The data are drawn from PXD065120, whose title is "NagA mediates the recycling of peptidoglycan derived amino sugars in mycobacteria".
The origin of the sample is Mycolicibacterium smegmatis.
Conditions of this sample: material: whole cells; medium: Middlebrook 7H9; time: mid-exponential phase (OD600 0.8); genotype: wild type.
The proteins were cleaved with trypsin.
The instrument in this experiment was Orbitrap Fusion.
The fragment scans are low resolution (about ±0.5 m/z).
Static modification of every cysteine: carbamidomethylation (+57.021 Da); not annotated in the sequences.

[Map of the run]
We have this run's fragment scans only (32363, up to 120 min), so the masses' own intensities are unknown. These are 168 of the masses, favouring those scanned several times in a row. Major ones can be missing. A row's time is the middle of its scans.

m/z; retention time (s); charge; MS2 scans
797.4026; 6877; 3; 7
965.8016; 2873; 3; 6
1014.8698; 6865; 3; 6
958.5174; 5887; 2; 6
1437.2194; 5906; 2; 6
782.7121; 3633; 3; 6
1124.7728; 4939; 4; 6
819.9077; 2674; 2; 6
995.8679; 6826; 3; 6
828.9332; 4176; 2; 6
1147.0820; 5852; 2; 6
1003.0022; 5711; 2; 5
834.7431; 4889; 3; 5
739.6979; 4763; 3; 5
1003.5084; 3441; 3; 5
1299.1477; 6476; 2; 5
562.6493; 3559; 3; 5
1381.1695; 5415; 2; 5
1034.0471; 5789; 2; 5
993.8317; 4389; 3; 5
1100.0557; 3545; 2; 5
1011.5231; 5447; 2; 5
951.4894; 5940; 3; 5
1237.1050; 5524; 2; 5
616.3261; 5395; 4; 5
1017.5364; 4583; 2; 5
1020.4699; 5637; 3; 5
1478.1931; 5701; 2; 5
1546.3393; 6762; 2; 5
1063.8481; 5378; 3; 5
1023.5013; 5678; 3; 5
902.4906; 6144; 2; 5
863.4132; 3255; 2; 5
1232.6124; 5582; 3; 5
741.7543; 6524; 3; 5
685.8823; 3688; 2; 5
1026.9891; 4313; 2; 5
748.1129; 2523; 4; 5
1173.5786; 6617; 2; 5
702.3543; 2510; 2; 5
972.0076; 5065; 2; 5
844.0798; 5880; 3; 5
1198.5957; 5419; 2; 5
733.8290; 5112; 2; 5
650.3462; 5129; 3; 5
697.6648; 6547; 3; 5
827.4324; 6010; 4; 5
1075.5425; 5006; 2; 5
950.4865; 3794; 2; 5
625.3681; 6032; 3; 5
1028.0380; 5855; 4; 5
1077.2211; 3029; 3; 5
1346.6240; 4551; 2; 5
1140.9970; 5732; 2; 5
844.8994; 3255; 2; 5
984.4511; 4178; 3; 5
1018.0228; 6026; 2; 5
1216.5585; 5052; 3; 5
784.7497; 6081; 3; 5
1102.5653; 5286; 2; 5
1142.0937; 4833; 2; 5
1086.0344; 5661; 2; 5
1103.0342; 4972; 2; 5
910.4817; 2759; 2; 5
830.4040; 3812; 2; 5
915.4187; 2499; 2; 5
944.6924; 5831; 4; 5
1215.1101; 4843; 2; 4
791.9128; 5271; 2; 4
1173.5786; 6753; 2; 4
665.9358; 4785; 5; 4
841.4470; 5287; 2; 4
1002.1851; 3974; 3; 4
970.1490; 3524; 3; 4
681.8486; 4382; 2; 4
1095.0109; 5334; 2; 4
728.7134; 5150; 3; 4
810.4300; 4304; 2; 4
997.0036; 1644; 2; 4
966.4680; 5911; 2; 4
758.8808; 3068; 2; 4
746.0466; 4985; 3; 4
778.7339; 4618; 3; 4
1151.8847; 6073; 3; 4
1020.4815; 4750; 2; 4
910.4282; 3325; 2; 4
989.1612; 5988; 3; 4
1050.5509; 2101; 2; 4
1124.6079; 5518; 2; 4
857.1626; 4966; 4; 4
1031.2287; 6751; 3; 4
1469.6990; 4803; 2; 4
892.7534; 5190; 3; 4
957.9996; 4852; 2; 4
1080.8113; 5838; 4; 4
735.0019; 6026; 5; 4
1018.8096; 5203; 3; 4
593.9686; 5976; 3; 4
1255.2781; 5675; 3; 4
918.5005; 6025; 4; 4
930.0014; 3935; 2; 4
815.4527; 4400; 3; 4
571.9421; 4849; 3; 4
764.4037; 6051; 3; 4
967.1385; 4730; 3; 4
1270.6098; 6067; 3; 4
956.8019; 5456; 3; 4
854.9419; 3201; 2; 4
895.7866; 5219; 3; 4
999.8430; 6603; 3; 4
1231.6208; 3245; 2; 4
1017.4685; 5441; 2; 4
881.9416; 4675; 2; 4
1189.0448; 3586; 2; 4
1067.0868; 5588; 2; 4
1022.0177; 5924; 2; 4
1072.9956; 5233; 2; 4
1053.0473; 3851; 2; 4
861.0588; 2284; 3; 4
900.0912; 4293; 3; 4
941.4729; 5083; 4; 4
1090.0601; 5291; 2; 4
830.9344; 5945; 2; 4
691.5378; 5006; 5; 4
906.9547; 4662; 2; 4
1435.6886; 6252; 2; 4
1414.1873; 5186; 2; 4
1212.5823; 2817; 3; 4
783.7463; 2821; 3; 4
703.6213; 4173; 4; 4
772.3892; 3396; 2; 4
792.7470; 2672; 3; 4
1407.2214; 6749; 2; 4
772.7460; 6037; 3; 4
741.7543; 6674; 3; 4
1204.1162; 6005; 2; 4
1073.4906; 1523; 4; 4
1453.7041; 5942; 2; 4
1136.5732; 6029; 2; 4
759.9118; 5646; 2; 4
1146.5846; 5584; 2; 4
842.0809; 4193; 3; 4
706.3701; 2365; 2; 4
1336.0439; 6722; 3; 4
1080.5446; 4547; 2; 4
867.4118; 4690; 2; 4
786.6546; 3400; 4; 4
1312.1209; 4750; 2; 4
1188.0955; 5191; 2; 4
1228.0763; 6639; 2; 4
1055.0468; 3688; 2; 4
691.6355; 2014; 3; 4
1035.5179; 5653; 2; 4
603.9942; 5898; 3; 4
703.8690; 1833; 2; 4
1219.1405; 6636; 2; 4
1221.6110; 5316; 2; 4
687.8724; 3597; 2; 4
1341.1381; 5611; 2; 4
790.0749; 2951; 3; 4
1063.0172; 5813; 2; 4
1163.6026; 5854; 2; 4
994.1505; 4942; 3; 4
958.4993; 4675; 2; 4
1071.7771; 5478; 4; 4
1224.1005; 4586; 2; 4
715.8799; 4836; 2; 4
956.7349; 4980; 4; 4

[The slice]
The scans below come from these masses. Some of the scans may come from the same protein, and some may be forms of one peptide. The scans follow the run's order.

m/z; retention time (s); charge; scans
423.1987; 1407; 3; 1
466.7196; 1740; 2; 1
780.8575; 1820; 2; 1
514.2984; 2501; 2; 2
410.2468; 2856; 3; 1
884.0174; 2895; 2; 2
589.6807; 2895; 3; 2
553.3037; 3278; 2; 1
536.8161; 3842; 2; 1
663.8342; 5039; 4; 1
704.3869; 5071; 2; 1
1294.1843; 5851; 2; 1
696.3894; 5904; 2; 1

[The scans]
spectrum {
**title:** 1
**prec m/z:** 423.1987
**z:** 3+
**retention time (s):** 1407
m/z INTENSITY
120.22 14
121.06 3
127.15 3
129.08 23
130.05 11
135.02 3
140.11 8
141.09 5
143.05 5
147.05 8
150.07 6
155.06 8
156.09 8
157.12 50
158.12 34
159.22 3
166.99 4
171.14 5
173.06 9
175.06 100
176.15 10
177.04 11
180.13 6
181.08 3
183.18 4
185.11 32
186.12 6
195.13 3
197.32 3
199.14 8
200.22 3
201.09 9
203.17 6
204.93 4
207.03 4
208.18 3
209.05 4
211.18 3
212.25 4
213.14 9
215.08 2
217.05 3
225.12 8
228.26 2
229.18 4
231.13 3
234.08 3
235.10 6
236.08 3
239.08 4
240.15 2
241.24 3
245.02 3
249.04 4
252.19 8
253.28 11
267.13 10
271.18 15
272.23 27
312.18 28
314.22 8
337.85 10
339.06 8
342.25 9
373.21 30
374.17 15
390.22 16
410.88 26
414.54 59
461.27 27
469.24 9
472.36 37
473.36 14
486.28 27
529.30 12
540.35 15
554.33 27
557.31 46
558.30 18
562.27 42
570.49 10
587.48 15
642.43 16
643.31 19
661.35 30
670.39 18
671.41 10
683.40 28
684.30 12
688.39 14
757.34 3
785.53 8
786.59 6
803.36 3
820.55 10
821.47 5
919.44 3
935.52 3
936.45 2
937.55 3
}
Annotated peaks: {"y(1) +R": 175.06, "y(2) +H": 312.18, "y(4) +LE": 554.33, "y(5) +E": 683.40, "y(5)++": 342.25, "y(6) +H": 820.55, "y(6)++": 410.88, "y(7) +D": 935.52, "y(9)++ +GF": 570.49, "b(2) +AG": 129.08, "b(8)++": 414.54, "y(1)-H2O": 157.12, "immonium F": 120.22, "y(5) M+1": 684.30, "y(6) M+1": 821.47, "y(7) M+1": 936.45}
Best candidate: AGGFDHELEHR 99%
Protein: Acyl-CoA dehydrogenase (MSMEI_3175, I7FLM8)

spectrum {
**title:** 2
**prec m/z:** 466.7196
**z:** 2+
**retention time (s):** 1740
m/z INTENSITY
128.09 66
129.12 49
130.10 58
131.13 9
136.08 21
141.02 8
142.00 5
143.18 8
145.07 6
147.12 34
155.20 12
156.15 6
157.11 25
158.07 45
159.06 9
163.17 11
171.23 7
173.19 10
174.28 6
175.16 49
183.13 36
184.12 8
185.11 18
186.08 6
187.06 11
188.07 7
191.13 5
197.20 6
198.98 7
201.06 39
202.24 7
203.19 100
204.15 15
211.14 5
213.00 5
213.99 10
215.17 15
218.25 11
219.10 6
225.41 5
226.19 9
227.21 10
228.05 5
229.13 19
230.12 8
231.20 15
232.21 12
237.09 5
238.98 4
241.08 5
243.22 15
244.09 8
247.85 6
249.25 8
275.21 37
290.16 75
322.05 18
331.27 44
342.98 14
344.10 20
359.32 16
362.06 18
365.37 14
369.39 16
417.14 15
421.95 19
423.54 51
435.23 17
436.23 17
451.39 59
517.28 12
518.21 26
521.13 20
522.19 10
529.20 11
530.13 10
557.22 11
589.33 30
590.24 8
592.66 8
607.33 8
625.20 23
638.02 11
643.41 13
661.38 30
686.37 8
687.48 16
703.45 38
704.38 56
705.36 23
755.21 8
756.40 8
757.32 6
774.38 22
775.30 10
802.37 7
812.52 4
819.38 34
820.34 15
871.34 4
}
Annotated peaks: {"y(1) +R": 175.16, "y(2) +D": 290.16, "y(4) +LD": 518.21, "y(5) +A": 589.33, "y(6) +D": 704.38, "y(7) +D": 819.38, "b(2) +LD": 229.13, "b(3) +D": 344.10, "b(6) +ALD": 643.41, "y(1)-H2O": 157.11, "y(6)-H2O": 686.37, "y(7)-NH3": 802.37, "b(2)-H2O": 211.14, "a(2)": 201.06, "y(5) M+1": 590.24, "y(6) M+1": 705.36, "y(7) M+1": 820.34}
Best candidate: LDDALDDR 99%
Protein: Oxidoreductase, zinc-binding dehydrogenase family protein (MSMEG_3603, A0QYB8)

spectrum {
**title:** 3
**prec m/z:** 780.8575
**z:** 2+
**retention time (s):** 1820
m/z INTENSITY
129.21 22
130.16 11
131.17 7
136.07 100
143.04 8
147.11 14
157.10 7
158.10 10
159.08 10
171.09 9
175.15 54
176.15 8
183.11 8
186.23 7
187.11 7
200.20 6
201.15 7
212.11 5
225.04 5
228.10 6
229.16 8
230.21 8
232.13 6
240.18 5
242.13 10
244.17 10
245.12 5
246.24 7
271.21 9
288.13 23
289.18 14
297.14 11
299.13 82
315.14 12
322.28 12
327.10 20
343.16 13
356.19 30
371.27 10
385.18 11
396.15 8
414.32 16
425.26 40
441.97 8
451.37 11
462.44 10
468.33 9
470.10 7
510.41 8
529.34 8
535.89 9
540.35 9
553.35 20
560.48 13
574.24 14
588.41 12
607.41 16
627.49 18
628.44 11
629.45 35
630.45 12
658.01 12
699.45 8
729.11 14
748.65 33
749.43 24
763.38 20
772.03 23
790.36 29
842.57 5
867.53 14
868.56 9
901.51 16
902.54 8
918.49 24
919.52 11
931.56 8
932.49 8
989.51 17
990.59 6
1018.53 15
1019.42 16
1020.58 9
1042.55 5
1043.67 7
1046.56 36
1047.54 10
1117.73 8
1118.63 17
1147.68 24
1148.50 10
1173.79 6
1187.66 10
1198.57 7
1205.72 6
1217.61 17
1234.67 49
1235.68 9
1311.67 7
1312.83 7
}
Annotated peaks: {"y(1) +R": 175.15, "y(2) +L": 288.13, "y(3) +H": 425.26, "y(4) +D": 540.35, "y(5) +S": 627.49, "y(6) +Y": 790.36, "y(7) +Q": 918.49, "y(8) +A": 989.51, "y(9) +G": 1046.56, "y(10) +T": 1147.68, "y(11) +S": 1234.67, "y(12)++ +Y": 699.45, "b(2) +YY": 327.10, "b(3) +S": 414.32, "y(1)-H2O": 157.10, "y(1)-NH3": 158.10, "y(2)-NH3": 271.21, "y(11)-NH3": 1217.61, "b(3)-H2O": 396.15, "a(2)": 299.13, "precursor-H2O++": 772.03, "y(7) M+1": 919.52, "y(8) M+1": 990.59, "y(9) M+1": 1047.54, "y(10) M+1": 1148.50, "y(11) M+1": 1235.68}
Best candidate: YYSTGAQYSDHLR 99%
Protein: Acyl-CoA dehydrogenase (MSMEI_3175, I7FLM8)

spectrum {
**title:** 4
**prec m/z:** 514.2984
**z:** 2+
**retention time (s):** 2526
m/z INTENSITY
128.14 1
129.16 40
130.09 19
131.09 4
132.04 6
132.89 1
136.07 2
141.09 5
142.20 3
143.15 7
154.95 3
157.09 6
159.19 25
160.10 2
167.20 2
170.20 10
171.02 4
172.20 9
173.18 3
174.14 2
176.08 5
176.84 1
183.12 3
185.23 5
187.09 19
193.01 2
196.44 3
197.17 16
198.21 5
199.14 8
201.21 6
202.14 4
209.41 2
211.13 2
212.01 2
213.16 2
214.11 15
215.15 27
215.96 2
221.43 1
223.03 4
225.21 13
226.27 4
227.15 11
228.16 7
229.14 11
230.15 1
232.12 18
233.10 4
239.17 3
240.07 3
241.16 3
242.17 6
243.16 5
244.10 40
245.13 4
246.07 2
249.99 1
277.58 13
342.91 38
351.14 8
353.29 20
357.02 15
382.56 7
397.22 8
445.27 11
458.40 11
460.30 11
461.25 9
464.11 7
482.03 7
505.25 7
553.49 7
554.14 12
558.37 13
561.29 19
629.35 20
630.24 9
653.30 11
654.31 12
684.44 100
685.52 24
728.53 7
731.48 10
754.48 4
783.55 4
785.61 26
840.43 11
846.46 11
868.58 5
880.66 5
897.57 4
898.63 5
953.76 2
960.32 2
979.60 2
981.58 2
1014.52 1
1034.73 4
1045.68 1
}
Annotated peaks: {"y(4)": 445.27, "y(5) +L": 558.37, "y(6) +A": 629.35, "y(7) +V": 728.53, "y(8) +G": 785.61, "y(9) +L": 898.63, "y(1)-H2O": 157.09, "y(2)-NH3": 229.14, "b(2)-H2O": 225.21, "a(2)": 215.15, "a(8)": 754.48, "y(6) M+1": 630.24}
Best candidate: ELGVALQAAR 90%
Protein: Acyl-CoA dehydrogenase (MSMEI_3175, I7FLM8)

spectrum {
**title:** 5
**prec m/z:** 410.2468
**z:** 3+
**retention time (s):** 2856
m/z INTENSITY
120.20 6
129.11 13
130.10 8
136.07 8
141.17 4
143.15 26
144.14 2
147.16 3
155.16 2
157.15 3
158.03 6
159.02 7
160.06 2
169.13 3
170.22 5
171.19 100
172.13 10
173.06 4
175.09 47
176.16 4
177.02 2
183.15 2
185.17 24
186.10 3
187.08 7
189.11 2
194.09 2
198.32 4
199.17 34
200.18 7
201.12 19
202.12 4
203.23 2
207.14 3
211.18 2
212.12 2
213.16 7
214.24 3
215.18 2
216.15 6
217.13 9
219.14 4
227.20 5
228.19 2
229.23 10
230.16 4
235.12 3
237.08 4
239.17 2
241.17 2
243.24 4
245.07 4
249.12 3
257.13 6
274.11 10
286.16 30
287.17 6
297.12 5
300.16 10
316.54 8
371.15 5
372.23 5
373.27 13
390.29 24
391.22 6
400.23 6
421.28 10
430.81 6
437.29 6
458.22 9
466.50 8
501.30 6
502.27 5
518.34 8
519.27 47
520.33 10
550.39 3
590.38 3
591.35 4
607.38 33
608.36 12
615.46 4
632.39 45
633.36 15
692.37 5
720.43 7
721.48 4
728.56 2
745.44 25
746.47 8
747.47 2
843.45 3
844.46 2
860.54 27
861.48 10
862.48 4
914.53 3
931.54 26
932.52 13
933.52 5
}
Annotated peaks: {"y(1) +R": 175.09, "y(3) +SK": 390.29, "y(4) +E": 519.27, "y(5) +L": 632.39, "y(6) +L": 745.44, "y(7) +D": 860.54, "y(7)++": 430.81, "y(8) +A": 931.54, "b(2) +VV": 199.17, "b(4)++ +VA": 185.17, "y(1)-H2O": 157.15, "y(2)-NH3": 286.16, "y(4)-H2O": 501.30, "a(2)": 171.19, "y(6)++ or y(3)-NH3": 373.27, "y(3) M+1": 391.22, "y(4) M+1": 520.33, "y(5) M+1": 633.36, "y(6) M+1": 746.47, "y(7) M+1": 861.48, "y(8) M+1": 932.52}
Best candidate: VVVADLLESKR 99%
Protein: Oxidoreductase, zinc-binding dehydrogenase family protein (MSMEG_3603, A0QYB8)

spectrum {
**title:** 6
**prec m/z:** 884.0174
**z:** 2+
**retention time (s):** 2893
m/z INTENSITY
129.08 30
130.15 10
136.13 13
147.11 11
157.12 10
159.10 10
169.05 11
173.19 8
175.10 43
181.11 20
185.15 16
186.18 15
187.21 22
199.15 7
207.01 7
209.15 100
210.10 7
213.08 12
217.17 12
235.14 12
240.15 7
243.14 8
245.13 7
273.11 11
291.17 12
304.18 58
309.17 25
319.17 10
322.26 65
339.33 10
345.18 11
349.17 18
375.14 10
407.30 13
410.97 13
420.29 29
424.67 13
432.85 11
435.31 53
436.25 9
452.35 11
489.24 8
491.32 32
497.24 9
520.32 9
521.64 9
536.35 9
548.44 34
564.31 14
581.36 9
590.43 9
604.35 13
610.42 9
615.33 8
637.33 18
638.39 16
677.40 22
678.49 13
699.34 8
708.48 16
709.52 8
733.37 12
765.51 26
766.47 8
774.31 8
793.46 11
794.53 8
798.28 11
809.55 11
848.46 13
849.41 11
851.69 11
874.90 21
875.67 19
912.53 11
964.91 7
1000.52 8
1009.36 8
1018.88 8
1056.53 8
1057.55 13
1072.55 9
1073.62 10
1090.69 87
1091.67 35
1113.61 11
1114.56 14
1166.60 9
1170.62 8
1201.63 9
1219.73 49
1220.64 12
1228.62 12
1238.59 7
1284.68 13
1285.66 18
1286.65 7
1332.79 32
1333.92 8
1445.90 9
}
Annotated peaks: {"y(1) +R": 175.10, "y(3) +TV": 375.14, "y(6) +PVH": 708.48, "y(7) +T": 809.55, "y(10) +PLA": 1090.69, "y(11) +E": 1219.73, "y(11)++": 610.42, "y(12) +I": 1332.79, "y(13) +L": 1445.90, "b(2) +HA": 209.15, "b(3) +I": 322.26, "b(4) +L": 435.31, "b(5) +I": 548.44, "b(6) +E": 677.40, "y(1)-H2O": 157.12, "y(10)-NH3": 1073.62, "b(3)-H2O": 304.18, "a(2)": 181.11, "a(4)": 407.30, "a(5)": 520.32, "b(4) M+1": 436.25, "b(6) M+1": 678.49, "y(6) M+1": 709.52, "y(10) M+1": 1091.67, "y(11) M+1": 1220.64, "y(12) M+1": 1333.92}
Best candidate: HAILIEPLATPVHTVR 99%
Protein: Oxidoreductase, zinc-binding dehydrogenase family protein (MSMEG_3603, A0QYB8)

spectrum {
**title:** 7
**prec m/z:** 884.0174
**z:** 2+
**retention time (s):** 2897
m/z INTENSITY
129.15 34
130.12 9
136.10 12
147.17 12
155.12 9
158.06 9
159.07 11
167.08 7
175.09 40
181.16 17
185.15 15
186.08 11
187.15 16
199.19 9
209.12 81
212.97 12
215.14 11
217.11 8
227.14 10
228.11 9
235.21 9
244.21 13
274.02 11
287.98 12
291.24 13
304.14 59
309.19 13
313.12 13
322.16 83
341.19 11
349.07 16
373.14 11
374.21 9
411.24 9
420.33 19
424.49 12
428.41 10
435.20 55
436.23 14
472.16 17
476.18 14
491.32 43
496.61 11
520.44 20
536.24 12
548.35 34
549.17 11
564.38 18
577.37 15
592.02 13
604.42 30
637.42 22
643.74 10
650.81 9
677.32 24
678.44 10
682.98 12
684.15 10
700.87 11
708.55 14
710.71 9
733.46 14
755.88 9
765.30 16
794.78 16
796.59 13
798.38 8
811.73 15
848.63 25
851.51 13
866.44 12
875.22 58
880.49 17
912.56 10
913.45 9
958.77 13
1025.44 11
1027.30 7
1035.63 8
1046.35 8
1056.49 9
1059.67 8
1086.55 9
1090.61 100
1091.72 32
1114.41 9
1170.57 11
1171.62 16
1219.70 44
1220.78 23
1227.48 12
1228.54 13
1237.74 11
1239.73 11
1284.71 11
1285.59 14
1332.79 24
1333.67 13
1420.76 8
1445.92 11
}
The same precursor as scan 6 and at about the same time. Shared peaks include that scan's b(4), b(5), b(6), y(1), y(10), y(11), y(12) and y(13).
Annotated peaks: {"y(1) +R": 175.09, "y(2) +V": 274.02, "y(8)": 880.49, "y(10) +PL": 1090.61, "y(11) +E": 1219.70, "y(12) +I": 1332.79, "y(13) +L": 1445.92, "b(2) +HA": 209.12, "b(3) +I": 322.16, "b(4) +L": 435.20, "b(5) +I": 548.35, "b(6) +E": 677.32, "b(10)": 1059.67, "y(1)-NH3": 158.06, "b(3)-H2O": 304.14, "b(12)-H2O": 1237.74, "a(2)": 181.16, "a(5)": 520.44, "precursor-H2O++": 875.22, "b(4) M+1": 436.23, "b(5) M+1": 549.17, "b(6) M+1": 678.44, "y(10) M+1": 1091.72, "y(11) M+1": 1220.78, "y(12) M+1": 1333.67}
Best candidate: HAILIEPLATPVHTVR 99%
Protein: Oxidoreductase, zinc-binding dehydrogenase family protein (MSMEG_3603, A0QYB8)

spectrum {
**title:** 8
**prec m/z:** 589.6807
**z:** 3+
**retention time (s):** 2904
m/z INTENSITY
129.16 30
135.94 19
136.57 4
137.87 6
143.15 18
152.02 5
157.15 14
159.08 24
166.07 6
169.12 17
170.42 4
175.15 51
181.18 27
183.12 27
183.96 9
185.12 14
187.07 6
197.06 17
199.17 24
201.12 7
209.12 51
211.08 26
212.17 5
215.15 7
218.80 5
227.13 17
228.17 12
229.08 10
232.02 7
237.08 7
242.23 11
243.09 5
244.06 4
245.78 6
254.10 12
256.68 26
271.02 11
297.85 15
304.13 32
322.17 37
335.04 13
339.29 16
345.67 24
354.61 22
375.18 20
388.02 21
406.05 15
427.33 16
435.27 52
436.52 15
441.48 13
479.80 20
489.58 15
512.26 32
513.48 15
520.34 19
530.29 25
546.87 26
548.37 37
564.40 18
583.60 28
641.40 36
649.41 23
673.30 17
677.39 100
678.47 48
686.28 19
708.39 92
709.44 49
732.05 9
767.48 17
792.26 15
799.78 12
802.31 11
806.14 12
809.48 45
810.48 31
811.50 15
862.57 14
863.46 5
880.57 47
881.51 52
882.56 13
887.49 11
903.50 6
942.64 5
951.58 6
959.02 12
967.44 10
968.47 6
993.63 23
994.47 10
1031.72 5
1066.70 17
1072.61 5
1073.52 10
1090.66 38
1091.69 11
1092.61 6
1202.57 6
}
The same neutral mass as scan 6, at another charge and at about the same time. Shared peaks include that scan's b(4), b(5), b(6), y(1), y(3), y(6), y(7) and y(10).
Annotated peaks: {"y(1) +R": 175.15, "y(3) +TV": 375.18, "y(4) +H": 512.26, "y(4)++": 256.68, "y(6) +PV": 708.39, "y(7) +T": 809.48, "y(8) +A": 880.57, "y(9) +L": 993.63, "y(10) +P": 1090.66, "b(2) +HA": 209.12, "b(3) +I": 322.17, "b(4) +L": 435.27, "b(5) +I": 548.37, "b(6) +E": 677.39, "b(6)++": 339.29, "b(7)++ +P": 388.02, "b(8) +L": 887.49, "b(9)++ +A": 479.80, "y(1)-H2O": 157.15, "y(10)-H2O": 1072.61, "a(2)": 181.18, "a(6)": 649.41, "a(5) or y(14)+++": 520.34, "b(10)++ or b(5)-H2O": 530.29, "b(6) M+1": 678.47, "y(6) M+1": 709.44, "y(7) M+1": 810.48, "y(9) M+1": 994.47, "y(10) M+1": 1091.69}
Best candidate: HAILIEPLATPVHTVR 99%
Protein: Oxidoreductase, zinc-binding dehydrogenase family protein (MSMEG_3603, A0QYB8)

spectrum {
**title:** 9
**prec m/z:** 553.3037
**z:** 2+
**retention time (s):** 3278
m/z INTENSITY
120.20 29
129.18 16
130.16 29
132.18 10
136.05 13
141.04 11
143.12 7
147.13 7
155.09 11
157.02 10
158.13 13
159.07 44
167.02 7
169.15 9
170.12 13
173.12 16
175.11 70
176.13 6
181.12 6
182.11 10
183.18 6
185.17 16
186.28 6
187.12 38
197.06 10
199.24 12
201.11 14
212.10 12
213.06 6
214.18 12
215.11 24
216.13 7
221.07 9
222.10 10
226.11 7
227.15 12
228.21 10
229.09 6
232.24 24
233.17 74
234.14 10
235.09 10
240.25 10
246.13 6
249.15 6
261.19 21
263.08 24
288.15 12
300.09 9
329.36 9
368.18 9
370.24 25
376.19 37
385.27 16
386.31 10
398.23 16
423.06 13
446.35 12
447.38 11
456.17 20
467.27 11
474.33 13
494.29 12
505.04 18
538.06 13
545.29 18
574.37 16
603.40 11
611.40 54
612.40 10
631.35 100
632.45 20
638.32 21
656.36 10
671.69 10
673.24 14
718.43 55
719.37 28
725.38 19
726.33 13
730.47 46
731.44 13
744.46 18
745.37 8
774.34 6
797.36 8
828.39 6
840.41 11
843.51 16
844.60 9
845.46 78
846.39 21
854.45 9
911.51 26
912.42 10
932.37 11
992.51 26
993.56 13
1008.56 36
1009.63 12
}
Annotated peaks: {"y(1) +R": 175.11, "y(2) +I": 288.15, "y(4) +SA": 446.35, "y(6) +GA": 574.37, "y(7) +G": 631.35, "y(8) +V": 730.47, "y(9) +D": 845.46, "y(10) +F": 992.51, "b(2) +IF": 261.19, "b(3) +D": 376.19, "y(1)-NH3": 158.13, "y(9)-NH3": 828.39, "a(2)": 233.17, "immonium F": 120.20, "y(7) M+1": 632.45, "y(8) M+1": 731.44, "y(9) M+1": 846.39, "y(10) M+1": 993.56}
Best candidate: IFDVGGASAIR 99%
Protein: Acyl-CoA dehydrogenase (MSMEI_3175, I7FLM8)

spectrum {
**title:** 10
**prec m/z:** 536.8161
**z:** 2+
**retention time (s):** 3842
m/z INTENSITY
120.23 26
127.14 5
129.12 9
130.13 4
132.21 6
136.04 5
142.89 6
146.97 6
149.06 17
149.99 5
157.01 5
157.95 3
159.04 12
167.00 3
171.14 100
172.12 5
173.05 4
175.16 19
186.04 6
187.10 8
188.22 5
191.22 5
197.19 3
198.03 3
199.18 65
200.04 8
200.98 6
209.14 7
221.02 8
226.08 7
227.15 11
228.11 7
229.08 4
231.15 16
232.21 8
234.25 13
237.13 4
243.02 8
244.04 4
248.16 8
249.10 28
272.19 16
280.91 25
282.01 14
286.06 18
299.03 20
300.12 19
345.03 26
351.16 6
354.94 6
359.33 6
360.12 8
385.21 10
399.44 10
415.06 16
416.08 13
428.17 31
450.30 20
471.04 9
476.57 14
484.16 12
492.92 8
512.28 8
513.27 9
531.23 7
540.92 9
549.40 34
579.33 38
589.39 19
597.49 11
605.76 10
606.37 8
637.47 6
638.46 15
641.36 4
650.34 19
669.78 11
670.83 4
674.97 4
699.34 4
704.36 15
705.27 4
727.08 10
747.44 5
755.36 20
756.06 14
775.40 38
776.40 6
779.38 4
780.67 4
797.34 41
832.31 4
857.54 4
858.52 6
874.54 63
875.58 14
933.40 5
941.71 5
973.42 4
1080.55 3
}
Compared with scan 5, this peptide measures about 156.10 Da lighter. The peaks in common include scan 5's b(2). Shifted by that mass: that scan's y(3) to 234.25 (y(2) here), y(6) to 589.39 (y(5) here), y(7) to 704.36 (y(6) here), y(8) to 775.40 (y(7) here).
Annotated peaks: {"y(2) +SK": 234.25, "y(5) +LLE": 589.39, "y(6) +D": 704.36, "y(7) +A": 775.40, "y(8) +V": 874.54, "b(2) +VV": 199.18, "b(5) +VAD": 484.16, "b(6) +L": 597.49, "y(1)-H2O": 129.12, "y(8)-NH3": 857.54, "b(6)-H2O": 579.33, "a(2)": 171.14, "y(6) M+1": 705.27, "y(7) M+1": 776.40, "y(8) M+1": 875.58}
Best candidate: VVVADLLESK 99%
Protein: Oxidoreductase, zinc-binding dehydrogenase family protein (MSMEG_3603, A0QYB8)

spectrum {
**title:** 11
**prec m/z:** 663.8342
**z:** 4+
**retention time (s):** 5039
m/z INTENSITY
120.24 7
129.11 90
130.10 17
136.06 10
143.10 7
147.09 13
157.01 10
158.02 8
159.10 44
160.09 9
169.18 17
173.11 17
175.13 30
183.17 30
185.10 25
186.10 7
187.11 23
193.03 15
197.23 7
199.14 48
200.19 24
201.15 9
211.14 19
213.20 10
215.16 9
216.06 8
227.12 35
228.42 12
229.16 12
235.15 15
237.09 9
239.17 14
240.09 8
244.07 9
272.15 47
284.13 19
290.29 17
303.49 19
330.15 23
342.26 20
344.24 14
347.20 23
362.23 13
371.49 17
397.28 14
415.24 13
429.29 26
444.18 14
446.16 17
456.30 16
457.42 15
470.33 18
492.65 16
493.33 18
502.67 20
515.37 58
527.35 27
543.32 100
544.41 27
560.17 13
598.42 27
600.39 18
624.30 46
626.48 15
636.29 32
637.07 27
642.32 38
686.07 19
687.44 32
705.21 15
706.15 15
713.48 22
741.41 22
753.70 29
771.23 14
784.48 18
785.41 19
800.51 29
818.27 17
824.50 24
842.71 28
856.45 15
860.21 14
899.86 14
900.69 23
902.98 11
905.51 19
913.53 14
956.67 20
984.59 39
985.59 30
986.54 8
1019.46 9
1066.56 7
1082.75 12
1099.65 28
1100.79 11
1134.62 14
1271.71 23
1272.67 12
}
Annotated peaks: {"y(1) +K": 147.09, "y(5)": 515.37, "y(9)": 1019.46, "y(10) +D": 1134.62, "y(11) +H": 1271.71, "y(11)++": 636.29, "y(12)++ +V": 686.07, "y(15)++ +DVV": 842.71, "y(16)++ +D": 899.86, "y(17)++ +L": 956.67, "b(2) +HT": 239.17, "b(7)": 642.32, "b(8) +V": 741.41, "y(1)-H2O": 129.11, "b(7)-H2O": 624.30, "b(11)-H2O": 1066.56, "a(2)": 211.14, "y(11) M+1": 1272.67}
Best candidate: HTGSGTTVLDDVVVHDDELFPLGTK 99%
Protein: Acyl-CoA dehydrogenase (MSMEI_3175, I7FLM8)

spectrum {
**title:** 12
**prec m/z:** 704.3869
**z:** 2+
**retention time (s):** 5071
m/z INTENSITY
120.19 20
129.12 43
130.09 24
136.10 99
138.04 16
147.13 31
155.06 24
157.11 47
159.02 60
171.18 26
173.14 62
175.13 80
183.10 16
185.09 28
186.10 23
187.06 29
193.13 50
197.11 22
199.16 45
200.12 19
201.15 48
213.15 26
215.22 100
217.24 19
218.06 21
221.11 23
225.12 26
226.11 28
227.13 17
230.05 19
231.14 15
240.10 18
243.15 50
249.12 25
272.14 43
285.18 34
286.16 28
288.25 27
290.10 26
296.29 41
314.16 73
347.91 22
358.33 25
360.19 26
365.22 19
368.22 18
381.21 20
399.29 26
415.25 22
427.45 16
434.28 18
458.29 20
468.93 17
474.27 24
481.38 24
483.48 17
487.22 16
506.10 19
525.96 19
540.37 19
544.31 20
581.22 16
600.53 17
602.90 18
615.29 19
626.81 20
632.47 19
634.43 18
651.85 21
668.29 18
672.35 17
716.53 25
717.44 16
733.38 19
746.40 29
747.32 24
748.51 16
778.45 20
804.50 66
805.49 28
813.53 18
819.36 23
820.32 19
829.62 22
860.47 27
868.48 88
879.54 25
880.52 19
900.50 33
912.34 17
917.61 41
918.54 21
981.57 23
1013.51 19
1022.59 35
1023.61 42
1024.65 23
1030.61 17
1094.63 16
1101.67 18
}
Annotated peaks: {"y(1) +R": 175.13, "y(7)": 868.48, "y(8) +I": 981.57, "y(9) +L": 1094.63, "b(2) +EI": 243.15, "b(3) +A": 314.16, "b(4) +L": 427.45, "b(5) +I": 540.37, "y(1)-H2O": 157.11, "b(2)-H2O": 225.12, "b(3)-H2O": 296.29, "a(2)": 215.22, "a(4)": 399.29, "immonium Y": 136.10}
Best candidate: EIALIGNLM[Oxidation]YVR 90%
Protein: Oxidoreductase, zinc-binding dehydrogenase family protein (MSMEG_3603, A0QYB8)

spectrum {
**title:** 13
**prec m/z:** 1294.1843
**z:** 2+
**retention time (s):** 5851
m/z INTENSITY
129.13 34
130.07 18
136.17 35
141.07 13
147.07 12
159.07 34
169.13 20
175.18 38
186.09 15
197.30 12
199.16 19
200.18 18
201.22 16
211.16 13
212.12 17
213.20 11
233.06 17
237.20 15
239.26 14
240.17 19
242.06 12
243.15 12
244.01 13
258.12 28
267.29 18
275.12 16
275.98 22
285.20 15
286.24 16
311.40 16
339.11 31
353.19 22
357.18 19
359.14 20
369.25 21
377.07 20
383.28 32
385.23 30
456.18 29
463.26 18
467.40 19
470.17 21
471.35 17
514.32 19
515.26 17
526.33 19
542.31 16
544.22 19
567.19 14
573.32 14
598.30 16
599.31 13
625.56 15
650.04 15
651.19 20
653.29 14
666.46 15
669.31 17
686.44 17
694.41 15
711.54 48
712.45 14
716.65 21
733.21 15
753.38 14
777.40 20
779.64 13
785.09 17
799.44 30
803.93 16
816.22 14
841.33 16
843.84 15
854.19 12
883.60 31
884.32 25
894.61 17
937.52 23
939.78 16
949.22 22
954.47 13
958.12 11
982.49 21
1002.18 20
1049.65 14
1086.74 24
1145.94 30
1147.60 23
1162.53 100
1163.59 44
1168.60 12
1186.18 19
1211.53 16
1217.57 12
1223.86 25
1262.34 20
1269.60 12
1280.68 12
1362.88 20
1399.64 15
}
Annotated peaks: {"y(1) +R": 175.18, "y(7)": 711.54, "y(9) +PE": 937.52, "y(11) +PQ": 1162.53, "y(22)++": 1145.94, "b(2) +VV": 199.16, "b(4) +VS": 385.23, "b(5) +A": 456.18, "b(8) +LDD": 799.44, "y(7)-NH3": 694.41, "b(7)-H2O": 666.46, "b(9)-H2O": 894.61, "a(4)": 357.18, "y(7) M+1": 712.45, "y(11) M+1": 1163.59}
Best candidate: VVVSALDDIAIETVPQPEPGPGEVR 90%
Protein: Oxidoreductase, zinc-binding dehydrogenase family protein (MSMEG_3603, A0QYB8)

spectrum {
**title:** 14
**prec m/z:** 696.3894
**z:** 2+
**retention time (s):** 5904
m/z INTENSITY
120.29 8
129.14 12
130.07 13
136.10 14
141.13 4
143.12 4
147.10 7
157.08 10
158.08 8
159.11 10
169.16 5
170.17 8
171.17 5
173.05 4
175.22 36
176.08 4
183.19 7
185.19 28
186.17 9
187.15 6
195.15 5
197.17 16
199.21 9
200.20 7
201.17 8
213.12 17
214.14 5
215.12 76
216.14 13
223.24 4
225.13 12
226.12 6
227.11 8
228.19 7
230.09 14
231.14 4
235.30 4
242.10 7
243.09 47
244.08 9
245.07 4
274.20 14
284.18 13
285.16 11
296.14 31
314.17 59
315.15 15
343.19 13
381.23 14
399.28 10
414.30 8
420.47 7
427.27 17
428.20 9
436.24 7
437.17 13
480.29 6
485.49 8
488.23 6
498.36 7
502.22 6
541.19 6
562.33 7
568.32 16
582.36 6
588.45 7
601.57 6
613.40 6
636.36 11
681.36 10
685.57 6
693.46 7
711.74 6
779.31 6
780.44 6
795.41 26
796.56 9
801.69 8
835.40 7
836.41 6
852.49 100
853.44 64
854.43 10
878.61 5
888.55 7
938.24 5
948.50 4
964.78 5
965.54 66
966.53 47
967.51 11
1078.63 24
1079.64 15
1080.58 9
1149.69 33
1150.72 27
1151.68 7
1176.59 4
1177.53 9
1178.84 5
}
Relative to scan 12, the neutral mass is about 15.99 Da lighter. Shared peaks include scan 12's b(2), b(3), b(4) and y(1). Shifted by that mass: that scan's y(7) to 852.49, y(8) to 965.54, y(9) to 1078.63.
Annotated peaks: {"y(1) +R": 175.22, "y(2) +V": 274.20, "y(3) +Y": 437.17, "y(4) +M": 568.32, "y(5) +L": 681.36, "y(6) +N": 795.41, "y(7) +G": 852.49, "y(8) +I": 965.54, "y(9) +L": 1078.63, "y(10) +A": 1149.69, "b(2) +EI": 243.09, "b(3) +A": 314.17, "b(4) +L": 427.27, "y(1)-H2O": 157.08, "y(7)-NH3": 835.40, "y(8)-NH3": 948.50, "b(2)-H2O": 225.13, "b(3)-H2O": 296.14, "b(7)-H2O": 693.46, "a(2)": 215.12, "a(4)": 399.28, "immonium Y": 136.10, "y(6) M+1": 796.56, "y(7) M+1": 853.44, "y(8) M+1": 966.53, "y(9) M+1": 1079.64, "y(10) M+1": 1150.72}
Best candidate: EIALIGNLMYVR 99%
Protein: Oxidoreductase, zinc-binding dehydrogenase family protein (MSMEG_3603, A0QYB8)

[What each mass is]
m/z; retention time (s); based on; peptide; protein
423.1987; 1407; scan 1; AGGFDHELEHR; Acyl-CoA dehydrogenase (I7FLM8)
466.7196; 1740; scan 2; LDDALDDR; Oxidoreductase, zinc-binding dehydrogenase family protein (A0QYB8)
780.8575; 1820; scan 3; YYSTGAQYSDHLR; Acyl-CoA dehydrogenase (I7FLM8)
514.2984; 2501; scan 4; ELGVALQAAR; Acyl-CoA dehydrogenase (I7FLM8)
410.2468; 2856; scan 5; VVVADLLESKR; Oxidoreductase, zinc-binding dehydrogenase family protein (A0QYB8)
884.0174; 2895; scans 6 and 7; HAILIEPLATPVHTVR; Oxidoreductase, zinc-binding dehydrogenase family protein (A0QYB8)
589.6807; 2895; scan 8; HAILIEPLATPVHTVR; Oxidoreductase, zinc-binding dehydrogenase family protein (A0QYB8)
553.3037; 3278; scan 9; IFDVGGASAIR; Acyl-CoA dehydrogenase (I7FLM8)
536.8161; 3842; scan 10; VVVADLLESK; Oxidoreductase, zinc-binding dehydrogenase family protein (A0QYB8)
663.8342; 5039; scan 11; HTGSGTTVLDDVVVHDDELFPLGTK; Acyl-CoA dehydrogenase (I7FLM8)
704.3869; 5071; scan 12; EIALIGNLM[Oxidation]YVR; Oxidoreductase, zinc-binding dehydrogenase family protein (A0QYB8)
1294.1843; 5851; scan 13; VVVSALDDIAIETVPQPEPGPGEVR; Oxidoreductase, zinc-binding dehydrogenase family protein (A0QYB8)
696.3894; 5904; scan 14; EIALIGNLMYVR; Oxidoreductase, zinc-binding dehydrogenase family protein (A0QYB8)

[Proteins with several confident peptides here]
- Scans 1, 3, 4, 9 and 11: 5 peptides of Acyl-CoA dehydrogenase (MSMEI_3175, I7FLM8). These scans cover residues 159-171, 206-230, 309-329 and 352-362 of its 406 residues.
- Scans 2, 5, 6, 7, 8, 10, 12, 13 and 14: 6 peptides of Oxidoreductase, zinc-binding dehydrogenase family protein (MSMEG_3603, A0QYB8). These scans cover residues 9-33, 136-159, 196-206 and 284-295 of its 348 residues.